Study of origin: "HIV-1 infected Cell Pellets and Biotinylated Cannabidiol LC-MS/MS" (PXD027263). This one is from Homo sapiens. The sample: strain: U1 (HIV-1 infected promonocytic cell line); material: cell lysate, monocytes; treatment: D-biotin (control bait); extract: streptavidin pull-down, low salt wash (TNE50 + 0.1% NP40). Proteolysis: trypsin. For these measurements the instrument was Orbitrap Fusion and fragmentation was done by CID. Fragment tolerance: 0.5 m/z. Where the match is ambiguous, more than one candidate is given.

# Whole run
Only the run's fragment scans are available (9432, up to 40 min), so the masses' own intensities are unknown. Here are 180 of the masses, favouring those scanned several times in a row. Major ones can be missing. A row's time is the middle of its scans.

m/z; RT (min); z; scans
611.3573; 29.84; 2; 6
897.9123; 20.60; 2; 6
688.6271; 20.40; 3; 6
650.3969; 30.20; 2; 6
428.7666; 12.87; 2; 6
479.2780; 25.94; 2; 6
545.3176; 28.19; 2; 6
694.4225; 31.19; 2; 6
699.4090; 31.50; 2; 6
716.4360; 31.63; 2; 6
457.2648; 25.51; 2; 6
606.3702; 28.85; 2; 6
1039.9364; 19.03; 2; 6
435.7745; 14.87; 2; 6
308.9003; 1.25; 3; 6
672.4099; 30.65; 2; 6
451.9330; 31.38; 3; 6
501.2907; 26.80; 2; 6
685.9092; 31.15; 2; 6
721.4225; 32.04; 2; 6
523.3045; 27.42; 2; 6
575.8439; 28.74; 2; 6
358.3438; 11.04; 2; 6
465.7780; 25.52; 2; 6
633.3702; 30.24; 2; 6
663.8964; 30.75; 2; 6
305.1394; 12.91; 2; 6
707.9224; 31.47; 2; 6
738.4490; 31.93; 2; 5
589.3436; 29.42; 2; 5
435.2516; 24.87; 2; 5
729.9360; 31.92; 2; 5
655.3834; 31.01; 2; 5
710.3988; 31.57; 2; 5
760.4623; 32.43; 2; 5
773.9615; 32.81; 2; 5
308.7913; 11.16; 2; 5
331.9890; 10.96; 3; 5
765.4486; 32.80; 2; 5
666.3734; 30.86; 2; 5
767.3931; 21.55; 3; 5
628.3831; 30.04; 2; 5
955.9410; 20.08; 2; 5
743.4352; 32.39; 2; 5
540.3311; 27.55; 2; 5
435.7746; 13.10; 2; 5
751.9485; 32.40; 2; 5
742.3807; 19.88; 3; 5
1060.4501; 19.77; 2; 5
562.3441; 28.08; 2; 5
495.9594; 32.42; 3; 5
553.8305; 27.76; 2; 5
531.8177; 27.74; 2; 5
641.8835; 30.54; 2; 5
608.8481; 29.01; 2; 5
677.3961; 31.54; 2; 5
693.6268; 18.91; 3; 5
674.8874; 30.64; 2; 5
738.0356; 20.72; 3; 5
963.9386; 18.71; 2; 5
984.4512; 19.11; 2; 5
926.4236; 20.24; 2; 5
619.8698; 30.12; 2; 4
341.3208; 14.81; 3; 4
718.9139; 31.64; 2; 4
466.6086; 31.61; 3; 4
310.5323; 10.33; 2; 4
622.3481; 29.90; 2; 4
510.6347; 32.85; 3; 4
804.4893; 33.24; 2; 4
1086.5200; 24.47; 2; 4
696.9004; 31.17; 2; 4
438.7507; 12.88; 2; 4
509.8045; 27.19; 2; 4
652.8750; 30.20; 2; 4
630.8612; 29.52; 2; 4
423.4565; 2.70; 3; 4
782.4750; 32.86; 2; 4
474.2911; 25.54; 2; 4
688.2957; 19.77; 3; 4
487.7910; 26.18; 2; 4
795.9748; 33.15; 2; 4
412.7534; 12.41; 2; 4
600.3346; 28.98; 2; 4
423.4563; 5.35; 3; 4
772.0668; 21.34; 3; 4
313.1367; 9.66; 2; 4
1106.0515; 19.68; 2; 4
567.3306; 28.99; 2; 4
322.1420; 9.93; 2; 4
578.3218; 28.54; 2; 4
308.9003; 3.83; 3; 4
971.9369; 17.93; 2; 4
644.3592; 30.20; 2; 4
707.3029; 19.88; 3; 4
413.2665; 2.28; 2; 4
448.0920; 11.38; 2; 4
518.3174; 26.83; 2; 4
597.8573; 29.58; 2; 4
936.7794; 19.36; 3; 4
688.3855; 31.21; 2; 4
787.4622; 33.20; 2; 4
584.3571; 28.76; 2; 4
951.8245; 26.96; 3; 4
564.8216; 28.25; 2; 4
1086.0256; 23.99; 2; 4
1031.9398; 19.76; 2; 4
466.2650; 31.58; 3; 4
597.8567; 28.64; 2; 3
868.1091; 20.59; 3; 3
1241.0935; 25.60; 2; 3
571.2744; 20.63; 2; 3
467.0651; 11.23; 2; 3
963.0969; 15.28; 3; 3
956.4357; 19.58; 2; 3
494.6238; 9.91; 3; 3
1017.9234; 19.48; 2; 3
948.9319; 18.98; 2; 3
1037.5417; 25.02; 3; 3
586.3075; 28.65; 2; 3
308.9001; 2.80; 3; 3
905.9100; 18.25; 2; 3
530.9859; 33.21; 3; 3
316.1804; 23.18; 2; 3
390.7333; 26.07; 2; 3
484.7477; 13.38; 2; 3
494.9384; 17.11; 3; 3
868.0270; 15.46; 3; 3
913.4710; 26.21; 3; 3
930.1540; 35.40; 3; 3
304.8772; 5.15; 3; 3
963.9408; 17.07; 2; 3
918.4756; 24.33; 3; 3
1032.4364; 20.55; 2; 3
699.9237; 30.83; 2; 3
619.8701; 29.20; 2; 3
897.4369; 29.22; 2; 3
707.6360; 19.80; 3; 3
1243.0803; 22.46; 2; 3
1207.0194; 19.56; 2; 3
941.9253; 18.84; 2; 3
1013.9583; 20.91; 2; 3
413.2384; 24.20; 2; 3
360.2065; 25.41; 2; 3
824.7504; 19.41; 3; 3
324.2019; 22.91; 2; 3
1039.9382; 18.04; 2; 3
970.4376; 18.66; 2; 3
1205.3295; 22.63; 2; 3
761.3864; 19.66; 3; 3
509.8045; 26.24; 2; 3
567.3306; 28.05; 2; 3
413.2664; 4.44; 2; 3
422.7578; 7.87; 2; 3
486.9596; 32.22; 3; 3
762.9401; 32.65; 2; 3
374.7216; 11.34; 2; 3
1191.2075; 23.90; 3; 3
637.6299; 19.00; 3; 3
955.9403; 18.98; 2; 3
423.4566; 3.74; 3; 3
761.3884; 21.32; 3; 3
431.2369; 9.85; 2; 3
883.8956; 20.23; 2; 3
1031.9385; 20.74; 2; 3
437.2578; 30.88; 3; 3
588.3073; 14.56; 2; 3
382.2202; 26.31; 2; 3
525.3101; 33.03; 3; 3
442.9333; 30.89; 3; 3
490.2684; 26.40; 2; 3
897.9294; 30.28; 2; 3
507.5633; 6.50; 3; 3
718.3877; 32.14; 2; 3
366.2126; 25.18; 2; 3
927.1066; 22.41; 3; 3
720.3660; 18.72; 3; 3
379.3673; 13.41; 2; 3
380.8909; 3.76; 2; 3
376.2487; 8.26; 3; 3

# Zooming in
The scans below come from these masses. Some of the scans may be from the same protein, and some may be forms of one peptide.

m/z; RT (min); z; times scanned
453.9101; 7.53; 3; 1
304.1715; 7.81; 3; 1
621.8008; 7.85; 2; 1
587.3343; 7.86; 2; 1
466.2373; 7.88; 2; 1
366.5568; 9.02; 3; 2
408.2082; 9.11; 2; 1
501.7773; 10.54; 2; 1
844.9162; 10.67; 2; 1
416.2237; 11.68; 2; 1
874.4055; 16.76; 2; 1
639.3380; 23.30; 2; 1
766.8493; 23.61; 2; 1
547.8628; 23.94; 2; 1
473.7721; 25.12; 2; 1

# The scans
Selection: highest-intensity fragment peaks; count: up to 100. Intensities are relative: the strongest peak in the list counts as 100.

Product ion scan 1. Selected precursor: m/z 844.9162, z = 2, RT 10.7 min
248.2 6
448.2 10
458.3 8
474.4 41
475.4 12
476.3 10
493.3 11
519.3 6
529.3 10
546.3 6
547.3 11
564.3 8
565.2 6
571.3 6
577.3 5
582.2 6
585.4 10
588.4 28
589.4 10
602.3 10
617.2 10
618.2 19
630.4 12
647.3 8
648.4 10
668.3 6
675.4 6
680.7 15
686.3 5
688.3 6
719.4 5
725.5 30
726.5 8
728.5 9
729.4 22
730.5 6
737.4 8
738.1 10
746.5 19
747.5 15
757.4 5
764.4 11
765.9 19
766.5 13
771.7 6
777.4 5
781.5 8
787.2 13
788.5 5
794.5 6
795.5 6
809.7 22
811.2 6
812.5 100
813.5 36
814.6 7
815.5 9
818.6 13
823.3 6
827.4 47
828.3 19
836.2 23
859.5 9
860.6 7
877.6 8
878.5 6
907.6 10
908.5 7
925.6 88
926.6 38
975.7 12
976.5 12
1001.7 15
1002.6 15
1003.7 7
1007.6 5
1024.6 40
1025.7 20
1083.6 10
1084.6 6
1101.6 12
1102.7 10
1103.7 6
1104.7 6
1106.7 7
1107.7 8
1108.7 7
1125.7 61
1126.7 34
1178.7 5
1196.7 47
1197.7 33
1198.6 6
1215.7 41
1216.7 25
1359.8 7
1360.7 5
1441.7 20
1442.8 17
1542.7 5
Matches: {"ASGNYATVISHNPETK": 0.99}
Protein: Large ribosomal subunit protein uL2 (RPL8, P62917)
Fragment ions:
248.2,y2
474.4,y4
493.3,b5
546.3,b6-H2O
547.3,b6-NH3
564.3,b6
571.3,y5-NH3
588.4,y5
589.4,y5 iso1
647.3,b7-H2O
648.4,b7-NH3
680.7,y12^2
725.5,y6
726.5,y6 iso1
737.4,y13^2
746.5,b8-H2O
764.4,b8
794.5,y7-H2O
809.7,y15^2
812.5,y7
813.5,y7 iso1
836.2,precursor-H2O^2
859.5,b9-H2O
877.6,b9
878.5,b9 iso1
925.6,y8
926.6,y8 iso1
1007.6,y9-NH3
1024.6,y9
1025.7,y9 iso1
1083.6,b11-H2O
1101.6,b11
1102.7,b11 iso1
1107.7,y10-H2O
1125.7,y10
1126.7,y10 iso1
1178.7,y11-H2O
1196.7,y11
1197.7,y11 iso1
1215.7,b12
1216.7,b12 iso1
1359.8,y12
1360.7,y12 iso1
1441.7,b14
1442.8,b14 iso1
1542.7,b15

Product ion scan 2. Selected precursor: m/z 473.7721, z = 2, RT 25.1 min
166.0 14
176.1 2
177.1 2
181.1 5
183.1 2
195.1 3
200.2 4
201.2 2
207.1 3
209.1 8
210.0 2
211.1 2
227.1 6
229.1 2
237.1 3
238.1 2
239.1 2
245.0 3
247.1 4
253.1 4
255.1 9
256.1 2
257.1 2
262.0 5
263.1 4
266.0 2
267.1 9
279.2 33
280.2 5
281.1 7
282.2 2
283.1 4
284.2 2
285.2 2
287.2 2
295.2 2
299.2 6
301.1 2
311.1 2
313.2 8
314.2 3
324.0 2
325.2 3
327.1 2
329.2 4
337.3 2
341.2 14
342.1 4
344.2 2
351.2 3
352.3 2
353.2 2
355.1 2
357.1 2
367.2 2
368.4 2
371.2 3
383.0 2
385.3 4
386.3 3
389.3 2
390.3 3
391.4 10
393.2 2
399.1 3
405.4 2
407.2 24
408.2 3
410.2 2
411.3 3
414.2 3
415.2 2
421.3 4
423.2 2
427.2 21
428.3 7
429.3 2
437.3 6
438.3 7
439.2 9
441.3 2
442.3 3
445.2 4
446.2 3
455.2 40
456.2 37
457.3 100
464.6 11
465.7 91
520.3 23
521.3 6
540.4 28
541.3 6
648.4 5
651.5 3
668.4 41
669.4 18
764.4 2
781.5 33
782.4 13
Matches: {"AQVQLQLF": 0.99}
Protein: Structural maintenance of chromosomes protein 1A (SMC1A, Q14683)
Fragment ions:
166.0,y1
183.1,b2-NH3
200.2,b2
279.2,y2
281.1,b3-H2O
299.2,b3
407.2,y3
408.2,y3 iso1
410.2,b4-NH3
427.2,b4
428.3,b4 iso1
464.6,precursor-H2O^2
465.7,precursor-NH3^2
520.3,y4
521.3,y4 iso1
540.4,b5
541.3,b5 iso1
648.4,y5
651.5,b6-NH3
668.4,b6
669.4,b6 iso1
781.5,b7
782.4,b7 iso1

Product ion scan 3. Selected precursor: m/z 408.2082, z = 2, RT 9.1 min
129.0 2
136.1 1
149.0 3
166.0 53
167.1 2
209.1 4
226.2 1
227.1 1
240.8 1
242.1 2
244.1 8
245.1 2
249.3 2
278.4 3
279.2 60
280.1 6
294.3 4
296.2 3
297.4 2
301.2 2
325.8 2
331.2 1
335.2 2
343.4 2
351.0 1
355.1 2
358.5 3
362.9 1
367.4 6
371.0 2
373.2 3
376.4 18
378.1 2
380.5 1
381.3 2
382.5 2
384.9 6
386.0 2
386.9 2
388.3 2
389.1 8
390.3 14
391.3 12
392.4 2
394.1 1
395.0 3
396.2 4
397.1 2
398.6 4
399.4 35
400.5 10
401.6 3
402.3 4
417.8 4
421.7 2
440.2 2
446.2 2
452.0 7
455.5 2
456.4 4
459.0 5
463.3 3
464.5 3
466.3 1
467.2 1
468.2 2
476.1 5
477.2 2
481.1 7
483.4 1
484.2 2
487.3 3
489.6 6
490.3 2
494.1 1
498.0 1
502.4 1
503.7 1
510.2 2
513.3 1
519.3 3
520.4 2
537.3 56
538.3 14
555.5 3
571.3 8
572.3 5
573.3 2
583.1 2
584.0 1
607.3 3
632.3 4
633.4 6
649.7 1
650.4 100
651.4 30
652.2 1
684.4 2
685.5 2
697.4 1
Matches: {"AHSIQIM[+15.9949]": 0.95}
Protein: Large ribosomal subunit protein eL20 (RPL18A, Q02543)
Fragment ions:
166.0,y1
209.1,b2
279.2,y2
296.2,b3
390.3,y3-NH3
399.4,precursor-H2O^2
519.3,b5-H2O
537.3,b5
538.3,b5 iso1
607.3,y5
632.3,b6-H2O
633.4,b6-NH3
650.4,b6
651.4,b6 iso1

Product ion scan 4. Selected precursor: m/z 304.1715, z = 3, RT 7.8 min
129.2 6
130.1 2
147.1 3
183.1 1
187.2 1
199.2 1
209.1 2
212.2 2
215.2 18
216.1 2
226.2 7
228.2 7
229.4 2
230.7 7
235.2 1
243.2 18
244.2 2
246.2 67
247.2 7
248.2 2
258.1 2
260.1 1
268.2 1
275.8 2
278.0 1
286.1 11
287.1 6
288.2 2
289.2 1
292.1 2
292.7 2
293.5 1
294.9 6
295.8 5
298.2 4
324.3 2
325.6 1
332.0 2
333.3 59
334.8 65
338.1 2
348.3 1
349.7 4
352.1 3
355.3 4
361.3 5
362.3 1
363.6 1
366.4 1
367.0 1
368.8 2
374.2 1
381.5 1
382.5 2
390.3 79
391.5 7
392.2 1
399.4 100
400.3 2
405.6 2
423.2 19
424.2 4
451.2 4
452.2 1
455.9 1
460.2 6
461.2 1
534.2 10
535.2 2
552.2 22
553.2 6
Matches: {"IEAHVDVK": 0.99}
Protein: Small ribosomal subunit protein eS1 (RPS3A, P61247)
Fragment ions:
147.1,y1
215.2,a2
243.2,b2
246.2,y2
286.1,a3
333.3,b6^2
334.8,y6^2
361.3,y3
362.3,y3 iso1
390.3,y7-H2O^2
399.4,y7^2
451.2,b4
452.2,b4 iso1
460.2,y4
461.2,y4 iso1

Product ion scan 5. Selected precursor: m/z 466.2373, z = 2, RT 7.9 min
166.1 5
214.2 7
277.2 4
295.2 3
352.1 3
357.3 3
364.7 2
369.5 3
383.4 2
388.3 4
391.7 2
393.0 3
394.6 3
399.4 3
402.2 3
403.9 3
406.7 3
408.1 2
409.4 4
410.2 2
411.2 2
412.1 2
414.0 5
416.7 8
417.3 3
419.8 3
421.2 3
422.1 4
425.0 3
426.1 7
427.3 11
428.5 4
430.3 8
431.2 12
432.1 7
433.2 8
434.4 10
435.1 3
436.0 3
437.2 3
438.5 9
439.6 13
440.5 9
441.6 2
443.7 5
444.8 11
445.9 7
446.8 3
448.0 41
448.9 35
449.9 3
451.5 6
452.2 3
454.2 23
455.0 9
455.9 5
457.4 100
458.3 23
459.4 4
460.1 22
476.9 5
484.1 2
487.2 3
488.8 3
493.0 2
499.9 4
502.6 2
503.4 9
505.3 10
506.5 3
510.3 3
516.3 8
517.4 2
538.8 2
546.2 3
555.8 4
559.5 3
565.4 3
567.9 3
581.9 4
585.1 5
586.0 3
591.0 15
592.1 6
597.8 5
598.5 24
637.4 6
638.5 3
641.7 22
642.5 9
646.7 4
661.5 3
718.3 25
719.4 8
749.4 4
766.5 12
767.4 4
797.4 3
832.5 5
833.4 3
Matches: {"VNGRPLEM[+15.9949]": 0.99}
Protein: Small ribosomal subunit protein uS9 (RPS16, P62249)
Fragment ions:
166.1,y1
214.2,b2
295.2,y2
409.4,b4-H2O
427.3,b4
457.4,precursor-H2O^2
505.3,y4
637.4,b6
638.5,b6 iso1
661.5,y5
718.3,y6
719.4,y6 iso1
749.4,b7-NH3
766.5,b7
767.4,b7 iso1
832.5,y7
833.4,y7 iso1

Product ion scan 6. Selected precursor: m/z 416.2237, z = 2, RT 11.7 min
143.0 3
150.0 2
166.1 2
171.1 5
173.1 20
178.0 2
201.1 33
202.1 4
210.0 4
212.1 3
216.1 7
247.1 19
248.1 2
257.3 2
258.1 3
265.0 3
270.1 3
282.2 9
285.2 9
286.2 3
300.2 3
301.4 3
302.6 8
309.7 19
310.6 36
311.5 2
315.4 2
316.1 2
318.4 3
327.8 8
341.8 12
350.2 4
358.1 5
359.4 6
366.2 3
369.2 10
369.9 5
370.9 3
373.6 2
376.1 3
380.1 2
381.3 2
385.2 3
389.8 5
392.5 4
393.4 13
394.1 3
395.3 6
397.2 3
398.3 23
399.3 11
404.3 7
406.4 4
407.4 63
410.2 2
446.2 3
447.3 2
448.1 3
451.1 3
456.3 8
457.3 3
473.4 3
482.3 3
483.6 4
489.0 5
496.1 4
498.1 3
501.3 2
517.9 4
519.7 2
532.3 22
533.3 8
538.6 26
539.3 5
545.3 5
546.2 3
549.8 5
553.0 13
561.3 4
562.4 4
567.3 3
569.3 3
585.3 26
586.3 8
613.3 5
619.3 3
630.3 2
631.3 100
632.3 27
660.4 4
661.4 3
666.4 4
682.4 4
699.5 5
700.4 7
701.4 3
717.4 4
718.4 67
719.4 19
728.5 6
Matches: {"ISVREPM": 0.99}
Protein: ATP synthase F(1) complex subunit alpha, mitochondrial (ATP5F1A, P25705)
Fragment ions:
173.1,a2
201.1,b2
247.1,y2
282.2,b3-H2O
300.2,b3
341.8,b6^2
358.1,y3-H2O
376.1,y3
407.4,precursor-H2O^2
456.3,b4
457.3,b4 iso1
532.3,y4
533.3,y4 iso1
567.3,b5-H2O
585.3,b5
586.3,b5 iso1
613.3,y5-H2O
631.3,y5
632.3,y5 iso1
682.4,b6
718.4,y6
719.4,y6 iso1

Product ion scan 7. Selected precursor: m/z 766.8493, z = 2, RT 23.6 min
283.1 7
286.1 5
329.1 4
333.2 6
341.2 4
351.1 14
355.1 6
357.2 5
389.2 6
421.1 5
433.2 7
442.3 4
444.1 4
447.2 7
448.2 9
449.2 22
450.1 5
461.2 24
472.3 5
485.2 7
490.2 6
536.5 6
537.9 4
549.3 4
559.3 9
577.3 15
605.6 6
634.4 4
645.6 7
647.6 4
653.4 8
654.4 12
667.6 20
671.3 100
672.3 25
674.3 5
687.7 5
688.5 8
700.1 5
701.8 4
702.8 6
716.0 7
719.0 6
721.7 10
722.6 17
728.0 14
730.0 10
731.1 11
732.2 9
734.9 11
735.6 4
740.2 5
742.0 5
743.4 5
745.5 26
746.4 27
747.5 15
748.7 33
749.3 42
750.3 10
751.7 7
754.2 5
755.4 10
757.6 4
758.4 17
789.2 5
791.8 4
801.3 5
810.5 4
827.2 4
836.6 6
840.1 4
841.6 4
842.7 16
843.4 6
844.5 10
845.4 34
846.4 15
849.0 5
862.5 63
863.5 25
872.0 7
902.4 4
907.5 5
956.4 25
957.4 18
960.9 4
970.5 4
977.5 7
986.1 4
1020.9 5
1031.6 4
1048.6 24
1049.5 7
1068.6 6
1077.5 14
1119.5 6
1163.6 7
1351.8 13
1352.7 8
Matches: {"VLNSYWVGEDSTY": 0.99}
Protein: Large ribosomal subunit protein eL15 (RPL15, P61313)
Fragment ions:
283.1,y2
485.2,y4
549.3,a5
559.3,b5-H2O
577.3,b5
671.3,y6
672.3,y6 iso1
746.4,b6-NH3
747.5,b6-NH3 iso1
844.5,b7-H2O
845.4,b7-NH3
846.4,b7-NH3 iso1
862.5,b7
863.5,b7 iso1
956.4,y8
957.4,y8 iso1
1031.6,b9-NH3
1048.6,b9
1049.5,b9 iso1
1119.5,y9
1163.6,b10

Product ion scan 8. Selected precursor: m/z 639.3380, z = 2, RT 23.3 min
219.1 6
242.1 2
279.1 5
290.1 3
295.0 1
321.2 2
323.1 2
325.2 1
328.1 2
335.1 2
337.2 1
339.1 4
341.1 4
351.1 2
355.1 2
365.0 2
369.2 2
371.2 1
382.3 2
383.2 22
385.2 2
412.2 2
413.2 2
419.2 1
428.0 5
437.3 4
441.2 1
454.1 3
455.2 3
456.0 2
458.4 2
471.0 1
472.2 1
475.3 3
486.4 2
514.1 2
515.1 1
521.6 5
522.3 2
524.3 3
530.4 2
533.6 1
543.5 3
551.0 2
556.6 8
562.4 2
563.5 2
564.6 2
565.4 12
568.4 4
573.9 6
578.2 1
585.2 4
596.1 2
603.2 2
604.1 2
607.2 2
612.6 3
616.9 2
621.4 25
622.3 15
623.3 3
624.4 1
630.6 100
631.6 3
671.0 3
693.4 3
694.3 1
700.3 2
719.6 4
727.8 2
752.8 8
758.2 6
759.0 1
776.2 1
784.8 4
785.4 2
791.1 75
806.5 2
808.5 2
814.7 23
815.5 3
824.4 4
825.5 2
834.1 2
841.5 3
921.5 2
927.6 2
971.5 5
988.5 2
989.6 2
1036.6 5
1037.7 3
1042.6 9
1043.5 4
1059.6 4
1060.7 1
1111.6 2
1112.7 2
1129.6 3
Matches: {"QLDDLKGAFASL": 0.99}
Protein: Hemoglobin fetal subunit beta (P02081, Bos taurus) (or a close relative), a common contaminant
Fragment ions:
219.1,y2
339.1,b3-H2O
437.3,y4
454.1,b4-H2O
455.2,b4-NH3
565.4,y6
568.4,b5-NH3
585.2,b5
630.6,precursor-H2O^2
693.4,y7
694.3,y7 iso1
806.5,y8
824.4,b8-NH3
825.5,b8-NH3 iso1
841.5,b8
971.5,b9-NH3
988.5,b9
989.6,b9 iso1
1036.6,y10
1037.7,y10 iso1
1042.6,b10-NH3
1043.5,b10-NH3 iso1
1059.6,b10
1060.7,b10 iso1
1129.6,b11-NH3

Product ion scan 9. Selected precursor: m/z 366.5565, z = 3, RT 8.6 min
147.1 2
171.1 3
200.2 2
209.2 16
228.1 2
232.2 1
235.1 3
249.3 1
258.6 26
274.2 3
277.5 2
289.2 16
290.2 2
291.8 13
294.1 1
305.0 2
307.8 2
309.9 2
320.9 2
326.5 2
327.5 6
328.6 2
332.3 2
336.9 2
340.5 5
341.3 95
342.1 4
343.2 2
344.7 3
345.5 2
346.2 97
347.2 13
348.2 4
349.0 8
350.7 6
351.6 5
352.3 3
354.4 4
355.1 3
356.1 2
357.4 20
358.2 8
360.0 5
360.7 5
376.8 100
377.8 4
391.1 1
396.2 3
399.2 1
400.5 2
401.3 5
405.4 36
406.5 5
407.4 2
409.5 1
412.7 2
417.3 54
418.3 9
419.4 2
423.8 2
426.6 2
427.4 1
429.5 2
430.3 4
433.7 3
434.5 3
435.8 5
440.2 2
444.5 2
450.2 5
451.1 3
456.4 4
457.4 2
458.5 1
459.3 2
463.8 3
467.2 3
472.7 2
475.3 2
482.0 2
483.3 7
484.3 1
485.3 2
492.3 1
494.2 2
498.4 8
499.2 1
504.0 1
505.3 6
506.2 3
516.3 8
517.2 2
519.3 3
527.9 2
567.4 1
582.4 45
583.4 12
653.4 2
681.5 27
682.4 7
Matches: {"RAVVGVVAGGGR": 0.99}
Protein: Large ribosomal subunit protein uL2 (RPL8, P62917)
Fragment ions:
200.2,a2
209.2,y5^2
258.6,y6^2
289.2,y3
291.8,b6^2
341.3,b7^2
346.2,y4
376.8,b8^2
405.4,b9^2
417.3,y5
418.3,y5 iso1
483.3,b5
484.3,b5 iso1
516.3,y6
517.2,y6 iso1
582.4,b6
583.4,b6 iso1
681.5,b7
682.4,b7 iso1

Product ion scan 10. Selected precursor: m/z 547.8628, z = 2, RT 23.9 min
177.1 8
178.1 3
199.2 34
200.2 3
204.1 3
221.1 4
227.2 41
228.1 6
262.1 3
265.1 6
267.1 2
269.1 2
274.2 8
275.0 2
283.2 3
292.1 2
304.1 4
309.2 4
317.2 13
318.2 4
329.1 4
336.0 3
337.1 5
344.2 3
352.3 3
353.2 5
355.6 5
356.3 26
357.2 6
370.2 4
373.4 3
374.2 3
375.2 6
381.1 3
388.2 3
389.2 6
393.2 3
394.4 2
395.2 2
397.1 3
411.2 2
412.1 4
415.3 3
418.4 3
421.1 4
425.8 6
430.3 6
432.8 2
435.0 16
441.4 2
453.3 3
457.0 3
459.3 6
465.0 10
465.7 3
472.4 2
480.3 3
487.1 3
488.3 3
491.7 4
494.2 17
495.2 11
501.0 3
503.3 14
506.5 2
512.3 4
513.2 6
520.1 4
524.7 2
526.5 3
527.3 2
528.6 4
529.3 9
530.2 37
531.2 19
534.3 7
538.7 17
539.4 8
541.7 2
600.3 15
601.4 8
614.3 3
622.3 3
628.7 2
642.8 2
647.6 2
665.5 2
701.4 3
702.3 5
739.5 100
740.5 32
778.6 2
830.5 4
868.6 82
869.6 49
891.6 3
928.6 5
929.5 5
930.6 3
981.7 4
Matches: {"LLEPVLLLGK": 0.99}
Protein: Small ribosomal subunit protein uS9 (RPS16, P62249)
Fragment ions:
199.2,a2
204.1,y2
227.2,b2
317.2,y3
356.3,b3
357.2,b3 iso1
430.3,y4
435.0,y8^2
453.3,b4
538.7,precursor-H2O^2
665.5,b6
739.5,y7
740.5,y7 iso1
778.6,b7
868.6,y8
869.6,y8 iso1
891.6,b8
981.7,y9

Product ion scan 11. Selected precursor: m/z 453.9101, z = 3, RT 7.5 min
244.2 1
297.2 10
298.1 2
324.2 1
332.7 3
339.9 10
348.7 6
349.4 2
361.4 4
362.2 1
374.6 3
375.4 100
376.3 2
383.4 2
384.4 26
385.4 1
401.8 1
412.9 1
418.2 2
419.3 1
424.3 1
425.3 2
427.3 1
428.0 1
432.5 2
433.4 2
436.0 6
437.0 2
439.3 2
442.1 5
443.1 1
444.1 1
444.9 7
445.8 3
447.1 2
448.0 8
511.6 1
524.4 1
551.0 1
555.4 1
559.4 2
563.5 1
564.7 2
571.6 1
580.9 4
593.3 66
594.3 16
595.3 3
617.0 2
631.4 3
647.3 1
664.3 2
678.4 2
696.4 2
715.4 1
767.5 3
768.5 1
Matches: no reliable match

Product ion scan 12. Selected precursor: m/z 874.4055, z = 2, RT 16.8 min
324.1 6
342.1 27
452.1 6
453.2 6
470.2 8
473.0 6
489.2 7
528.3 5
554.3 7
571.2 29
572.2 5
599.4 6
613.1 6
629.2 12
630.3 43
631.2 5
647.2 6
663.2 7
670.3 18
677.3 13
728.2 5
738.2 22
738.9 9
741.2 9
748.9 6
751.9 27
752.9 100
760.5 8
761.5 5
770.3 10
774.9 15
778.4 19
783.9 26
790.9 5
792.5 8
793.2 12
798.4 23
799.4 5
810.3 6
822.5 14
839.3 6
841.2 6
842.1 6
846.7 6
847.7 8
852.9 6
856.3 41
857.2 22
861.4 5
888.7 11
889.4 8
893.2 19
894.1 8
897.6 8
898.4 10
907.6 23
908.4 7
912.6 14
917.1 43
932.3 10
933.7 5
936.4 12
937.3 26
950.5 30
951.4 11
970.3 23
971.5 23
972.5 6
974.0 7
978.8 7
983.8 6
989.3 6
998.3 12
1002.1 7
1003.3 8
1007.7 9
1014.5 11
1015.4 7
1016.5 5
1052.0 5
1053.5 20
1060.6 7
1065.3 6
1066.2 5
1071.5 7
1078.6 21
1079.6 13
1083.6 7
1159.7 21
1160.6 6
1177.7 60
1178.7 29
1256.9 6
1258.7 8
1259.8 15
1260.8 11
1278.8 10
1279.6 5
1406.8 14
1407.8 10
Matches: {"EYRDLTTAGAVTQC[+57.0215]Y": 0.99}
Protein: Large ribosomal subunit protein eL20 (RPL18A, Q02543)
Fragment ions:
324.1,y2-H2O
342.1,y2
470.2,y3
554.3,y4-NH3
571.2,y4
572.2,y4 iso1
670.3,y5
677.3,b5
760.5,b6-H2O
778.4,b6
783.9,b14^2
798.4,y7
799.4,y7 iso1
861.4,b7-H2O
950.5,b8
951.4,b8 iso1
970.3,y9
1053.5,y10-H2O
1060.6,b10-H2O
1071.5,y10
1078.6,b10
1079.6,b10 iso1
1159.7,b11-H2O
1177.7,b11
1178.7,b11 iso1
1278.8,b12
1279.6,b12 iso1
1406.8,b13
1407.8,b13 iso1

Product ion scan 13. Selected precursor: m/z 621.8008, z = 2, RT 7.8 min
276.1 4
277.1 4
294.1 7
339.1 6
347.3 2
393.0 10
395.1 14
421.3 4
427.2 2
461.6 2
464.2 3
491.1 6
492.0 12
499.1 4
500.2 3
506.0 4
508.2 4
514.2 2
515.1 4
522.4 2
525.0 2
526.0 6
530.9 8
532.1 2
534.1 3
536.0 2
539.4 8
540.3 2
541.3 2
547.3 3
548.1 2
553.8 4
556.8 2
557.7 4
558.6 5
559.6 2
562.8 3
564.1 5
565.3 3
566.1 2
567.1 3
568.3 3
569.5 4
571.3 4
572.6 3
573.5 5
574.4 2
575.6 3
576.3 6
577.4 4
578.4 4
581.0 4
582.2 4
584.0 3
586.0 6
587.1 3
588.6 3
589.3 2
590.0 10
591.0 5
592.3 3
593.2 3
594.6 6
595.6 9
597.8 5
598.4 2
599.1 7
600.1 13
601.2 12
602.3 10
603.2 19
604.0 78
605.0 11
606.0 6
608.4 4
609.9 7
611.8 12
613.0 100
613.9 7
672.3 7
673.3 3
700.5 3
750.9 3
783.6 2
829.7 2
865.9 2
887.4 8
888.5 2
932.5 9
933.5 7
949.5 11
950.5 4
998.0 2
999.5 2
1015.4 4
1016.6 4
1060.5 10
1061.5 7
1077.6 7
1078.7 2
Matches: {"QVQSQAHGLQM[+15.9949]": 0.99}
Protein: Structural maintenance of chromosomes protein 1A (SMC1A, Q14683)
Fragment ions:
276.1,y2-H2O
277.1,y2-NH3
294.1,y2
339.1,b3-NH3
464.2,y4
539.4,b10^2
571.3,b5
613.0,precursor-H2O^2
672.3,y6
673.3,y6 iso1
887.4,y8
888.5,y8 iso1
932.5,b9-NH3
933.5,b9-NH3 iso1
949.5,b9
950.5,b9 iso1
1015.4,y9
1060.5,b10-NH3
1061.5,b10-NH3 iso1
1077.6,b10
1078.7,b10 iso1

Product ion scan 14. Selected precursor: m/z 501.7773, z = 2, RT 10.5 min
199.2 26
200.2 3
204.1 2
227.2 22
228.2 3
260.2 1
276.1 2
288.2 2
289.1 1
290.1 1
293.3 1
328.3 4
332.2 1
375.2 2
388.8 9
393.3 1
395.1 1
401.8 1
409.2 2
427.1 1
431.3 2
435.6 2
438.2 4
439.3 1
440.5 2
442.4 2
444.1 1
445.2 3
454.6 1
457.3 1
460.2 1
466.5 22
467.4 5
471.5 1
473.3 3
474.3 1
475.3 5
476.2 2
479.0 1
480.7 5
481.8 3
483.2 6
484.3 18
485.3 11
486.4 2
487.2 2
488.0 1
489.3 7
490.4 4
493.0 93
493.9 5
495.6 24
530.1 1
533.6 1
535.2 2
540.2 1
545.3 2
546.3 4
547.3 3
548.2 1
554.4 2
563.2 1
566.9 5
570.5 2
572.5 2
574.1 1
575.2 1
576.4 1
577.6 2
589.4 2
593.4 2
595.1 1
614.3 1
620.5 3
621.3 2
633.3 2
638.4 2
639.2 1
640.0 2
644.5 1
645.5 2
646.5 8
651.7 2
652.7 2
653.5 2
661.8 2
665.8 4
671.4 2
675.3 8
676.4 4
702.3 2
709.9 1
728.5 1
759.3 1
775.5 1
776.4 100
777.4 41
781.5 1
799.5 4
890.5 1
Matches: {"LITEDVQGK": 0.99}
Protein: Small ribosomal subunit protein eS1 (RPS3A, P61247)
Fragment ions:
199.2,a2
204.1,y2
227.2,b2
328.3,b3
388.8,y7^2
431.3,y4
445.2,y8^2
493.0,precursor-H2O^2
546.3,y5
572.5,b5
653.5,b6-H2O
675.3,y6
676.4,y6 iso1
776.4,y7
777.4,y7 iso1
799.5,b7

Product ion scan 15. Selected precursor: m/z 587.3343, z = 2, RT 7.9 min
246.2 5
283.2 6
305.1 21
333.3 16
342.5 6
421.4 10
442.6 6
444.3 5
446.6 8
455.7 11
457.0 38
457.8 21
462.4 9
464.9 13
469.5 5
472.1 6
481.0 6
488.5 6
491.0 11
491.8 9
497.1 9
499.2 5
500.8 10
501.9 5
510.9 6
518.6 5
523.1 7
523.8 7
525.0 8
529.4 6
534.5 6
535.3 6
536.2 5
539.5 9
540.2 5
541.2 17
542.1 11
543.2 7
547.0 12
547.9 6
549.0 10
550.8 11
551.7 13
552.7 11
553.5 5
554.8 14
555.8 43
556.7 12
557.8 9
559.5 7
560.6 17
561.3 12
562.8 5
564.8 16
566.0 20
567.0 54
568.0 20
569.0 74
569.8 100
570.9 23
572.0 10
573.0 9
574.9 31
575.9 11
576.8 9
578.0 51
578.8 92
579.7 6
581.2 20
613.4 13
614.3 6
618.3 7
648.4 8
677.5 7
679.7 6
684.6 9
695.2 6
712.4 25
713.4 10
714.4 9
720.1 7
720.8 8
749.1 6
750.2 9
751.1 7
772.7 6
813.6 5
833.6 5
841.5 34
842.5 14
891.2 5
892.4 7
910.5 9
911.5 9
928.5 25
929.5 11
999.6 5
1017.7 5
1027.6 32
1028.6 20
Matches: {"RALSQGVESVK": 0.99}
Protein: Mitochondrial import inner membrane translocase subunit TIM44 (TIMM44, O43615)
Fragment ions:
246.2,y2
333.3,y3
444.3,y4-H2O
462.4,y4
464.9,b9^2 or y9-H2O^2
561.3,y5
578.8,precursor-H2O^2
613.4,b6
614.3,b6 iso1
618.3,y6
712.4,b7
713.4,b7 iso1
833.6,y8
841.5,b8
842.5,b8 iso1
910.5,b9-H2O
928.5,b9
929.5,b9 iso1
1017.7,y10
1027.6,b10
1028.6,b10 iso1

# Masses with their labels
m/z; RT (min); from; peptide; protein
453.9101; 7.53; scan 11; unassigned; -
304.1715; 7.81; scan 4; IEAHVDVK; RPS3A
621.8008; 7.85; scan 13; QVQSQAHGLQM[+15.9949]; SMC1A
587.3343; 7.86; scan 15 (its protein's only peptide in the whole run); RALSQGVESVK; TIMM44 (rests on one peptide)
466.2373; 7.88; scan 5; VNGRPLEM[+15.9949]; RPS16
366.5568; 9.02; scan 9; RAVVGVVAGGGR; RPL8
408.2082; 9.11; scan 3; AHSIQIM[+15.9949]; RPL18A
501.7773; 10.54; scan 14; LITEDVQGK; RPS3A
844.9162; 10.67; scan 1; ASGNYATVISHNPETK; RPL8
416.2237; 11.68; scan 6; ISVREPM; ATP5F1A
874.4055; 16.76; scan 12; EYRDLTTAGAVTQC[+57.0215]Y; RPL18A
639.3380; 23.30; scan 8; QLDDLKGAFASL; Hemoglobin fetal subunit beta (P02081) of Bos taurus (or a close relative), a contaminant
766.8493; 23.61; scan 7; VLNSYWVGEDSTY; RPL15
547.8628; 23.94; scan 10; LLEPVLLLGK; RPS16
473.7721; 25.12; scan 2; AQVQLQLF; SMC1A

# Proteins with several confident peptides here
- Scans 1 and 9: 2 peptides of Large ribosomal subunit protein uL2 (RPL8, P62917). These scans cover residues 129-144 and 163-174 of its 257 residues.
- Scans 2 and 13: 2 peptides of Structural maintenance of chromosomes protein 1A (SMC1A, Q14683). These scans cover residues 219-226 and 700-710 of its 1233 residues.
- Scans 3 and 12: 2 peptides of Large ribosomal subunit protein eL20 (RPL18A, Q02543). These scans cover residues 96-110 and 121-127 of its 176 residues.
- Scans 4 and 14: 2 peptides of Small ribosomal subunit protein eS1 (RPS3A, P61247). These scans cover residues 86-94 and 121-128 of its 264 residues.
- Scans 5 and 10: 2 peptides of Small ribosomal subunit protein uS9 (RPS16, P62249). These scans cover residues 34-41 and 51-60 of its 146 residues.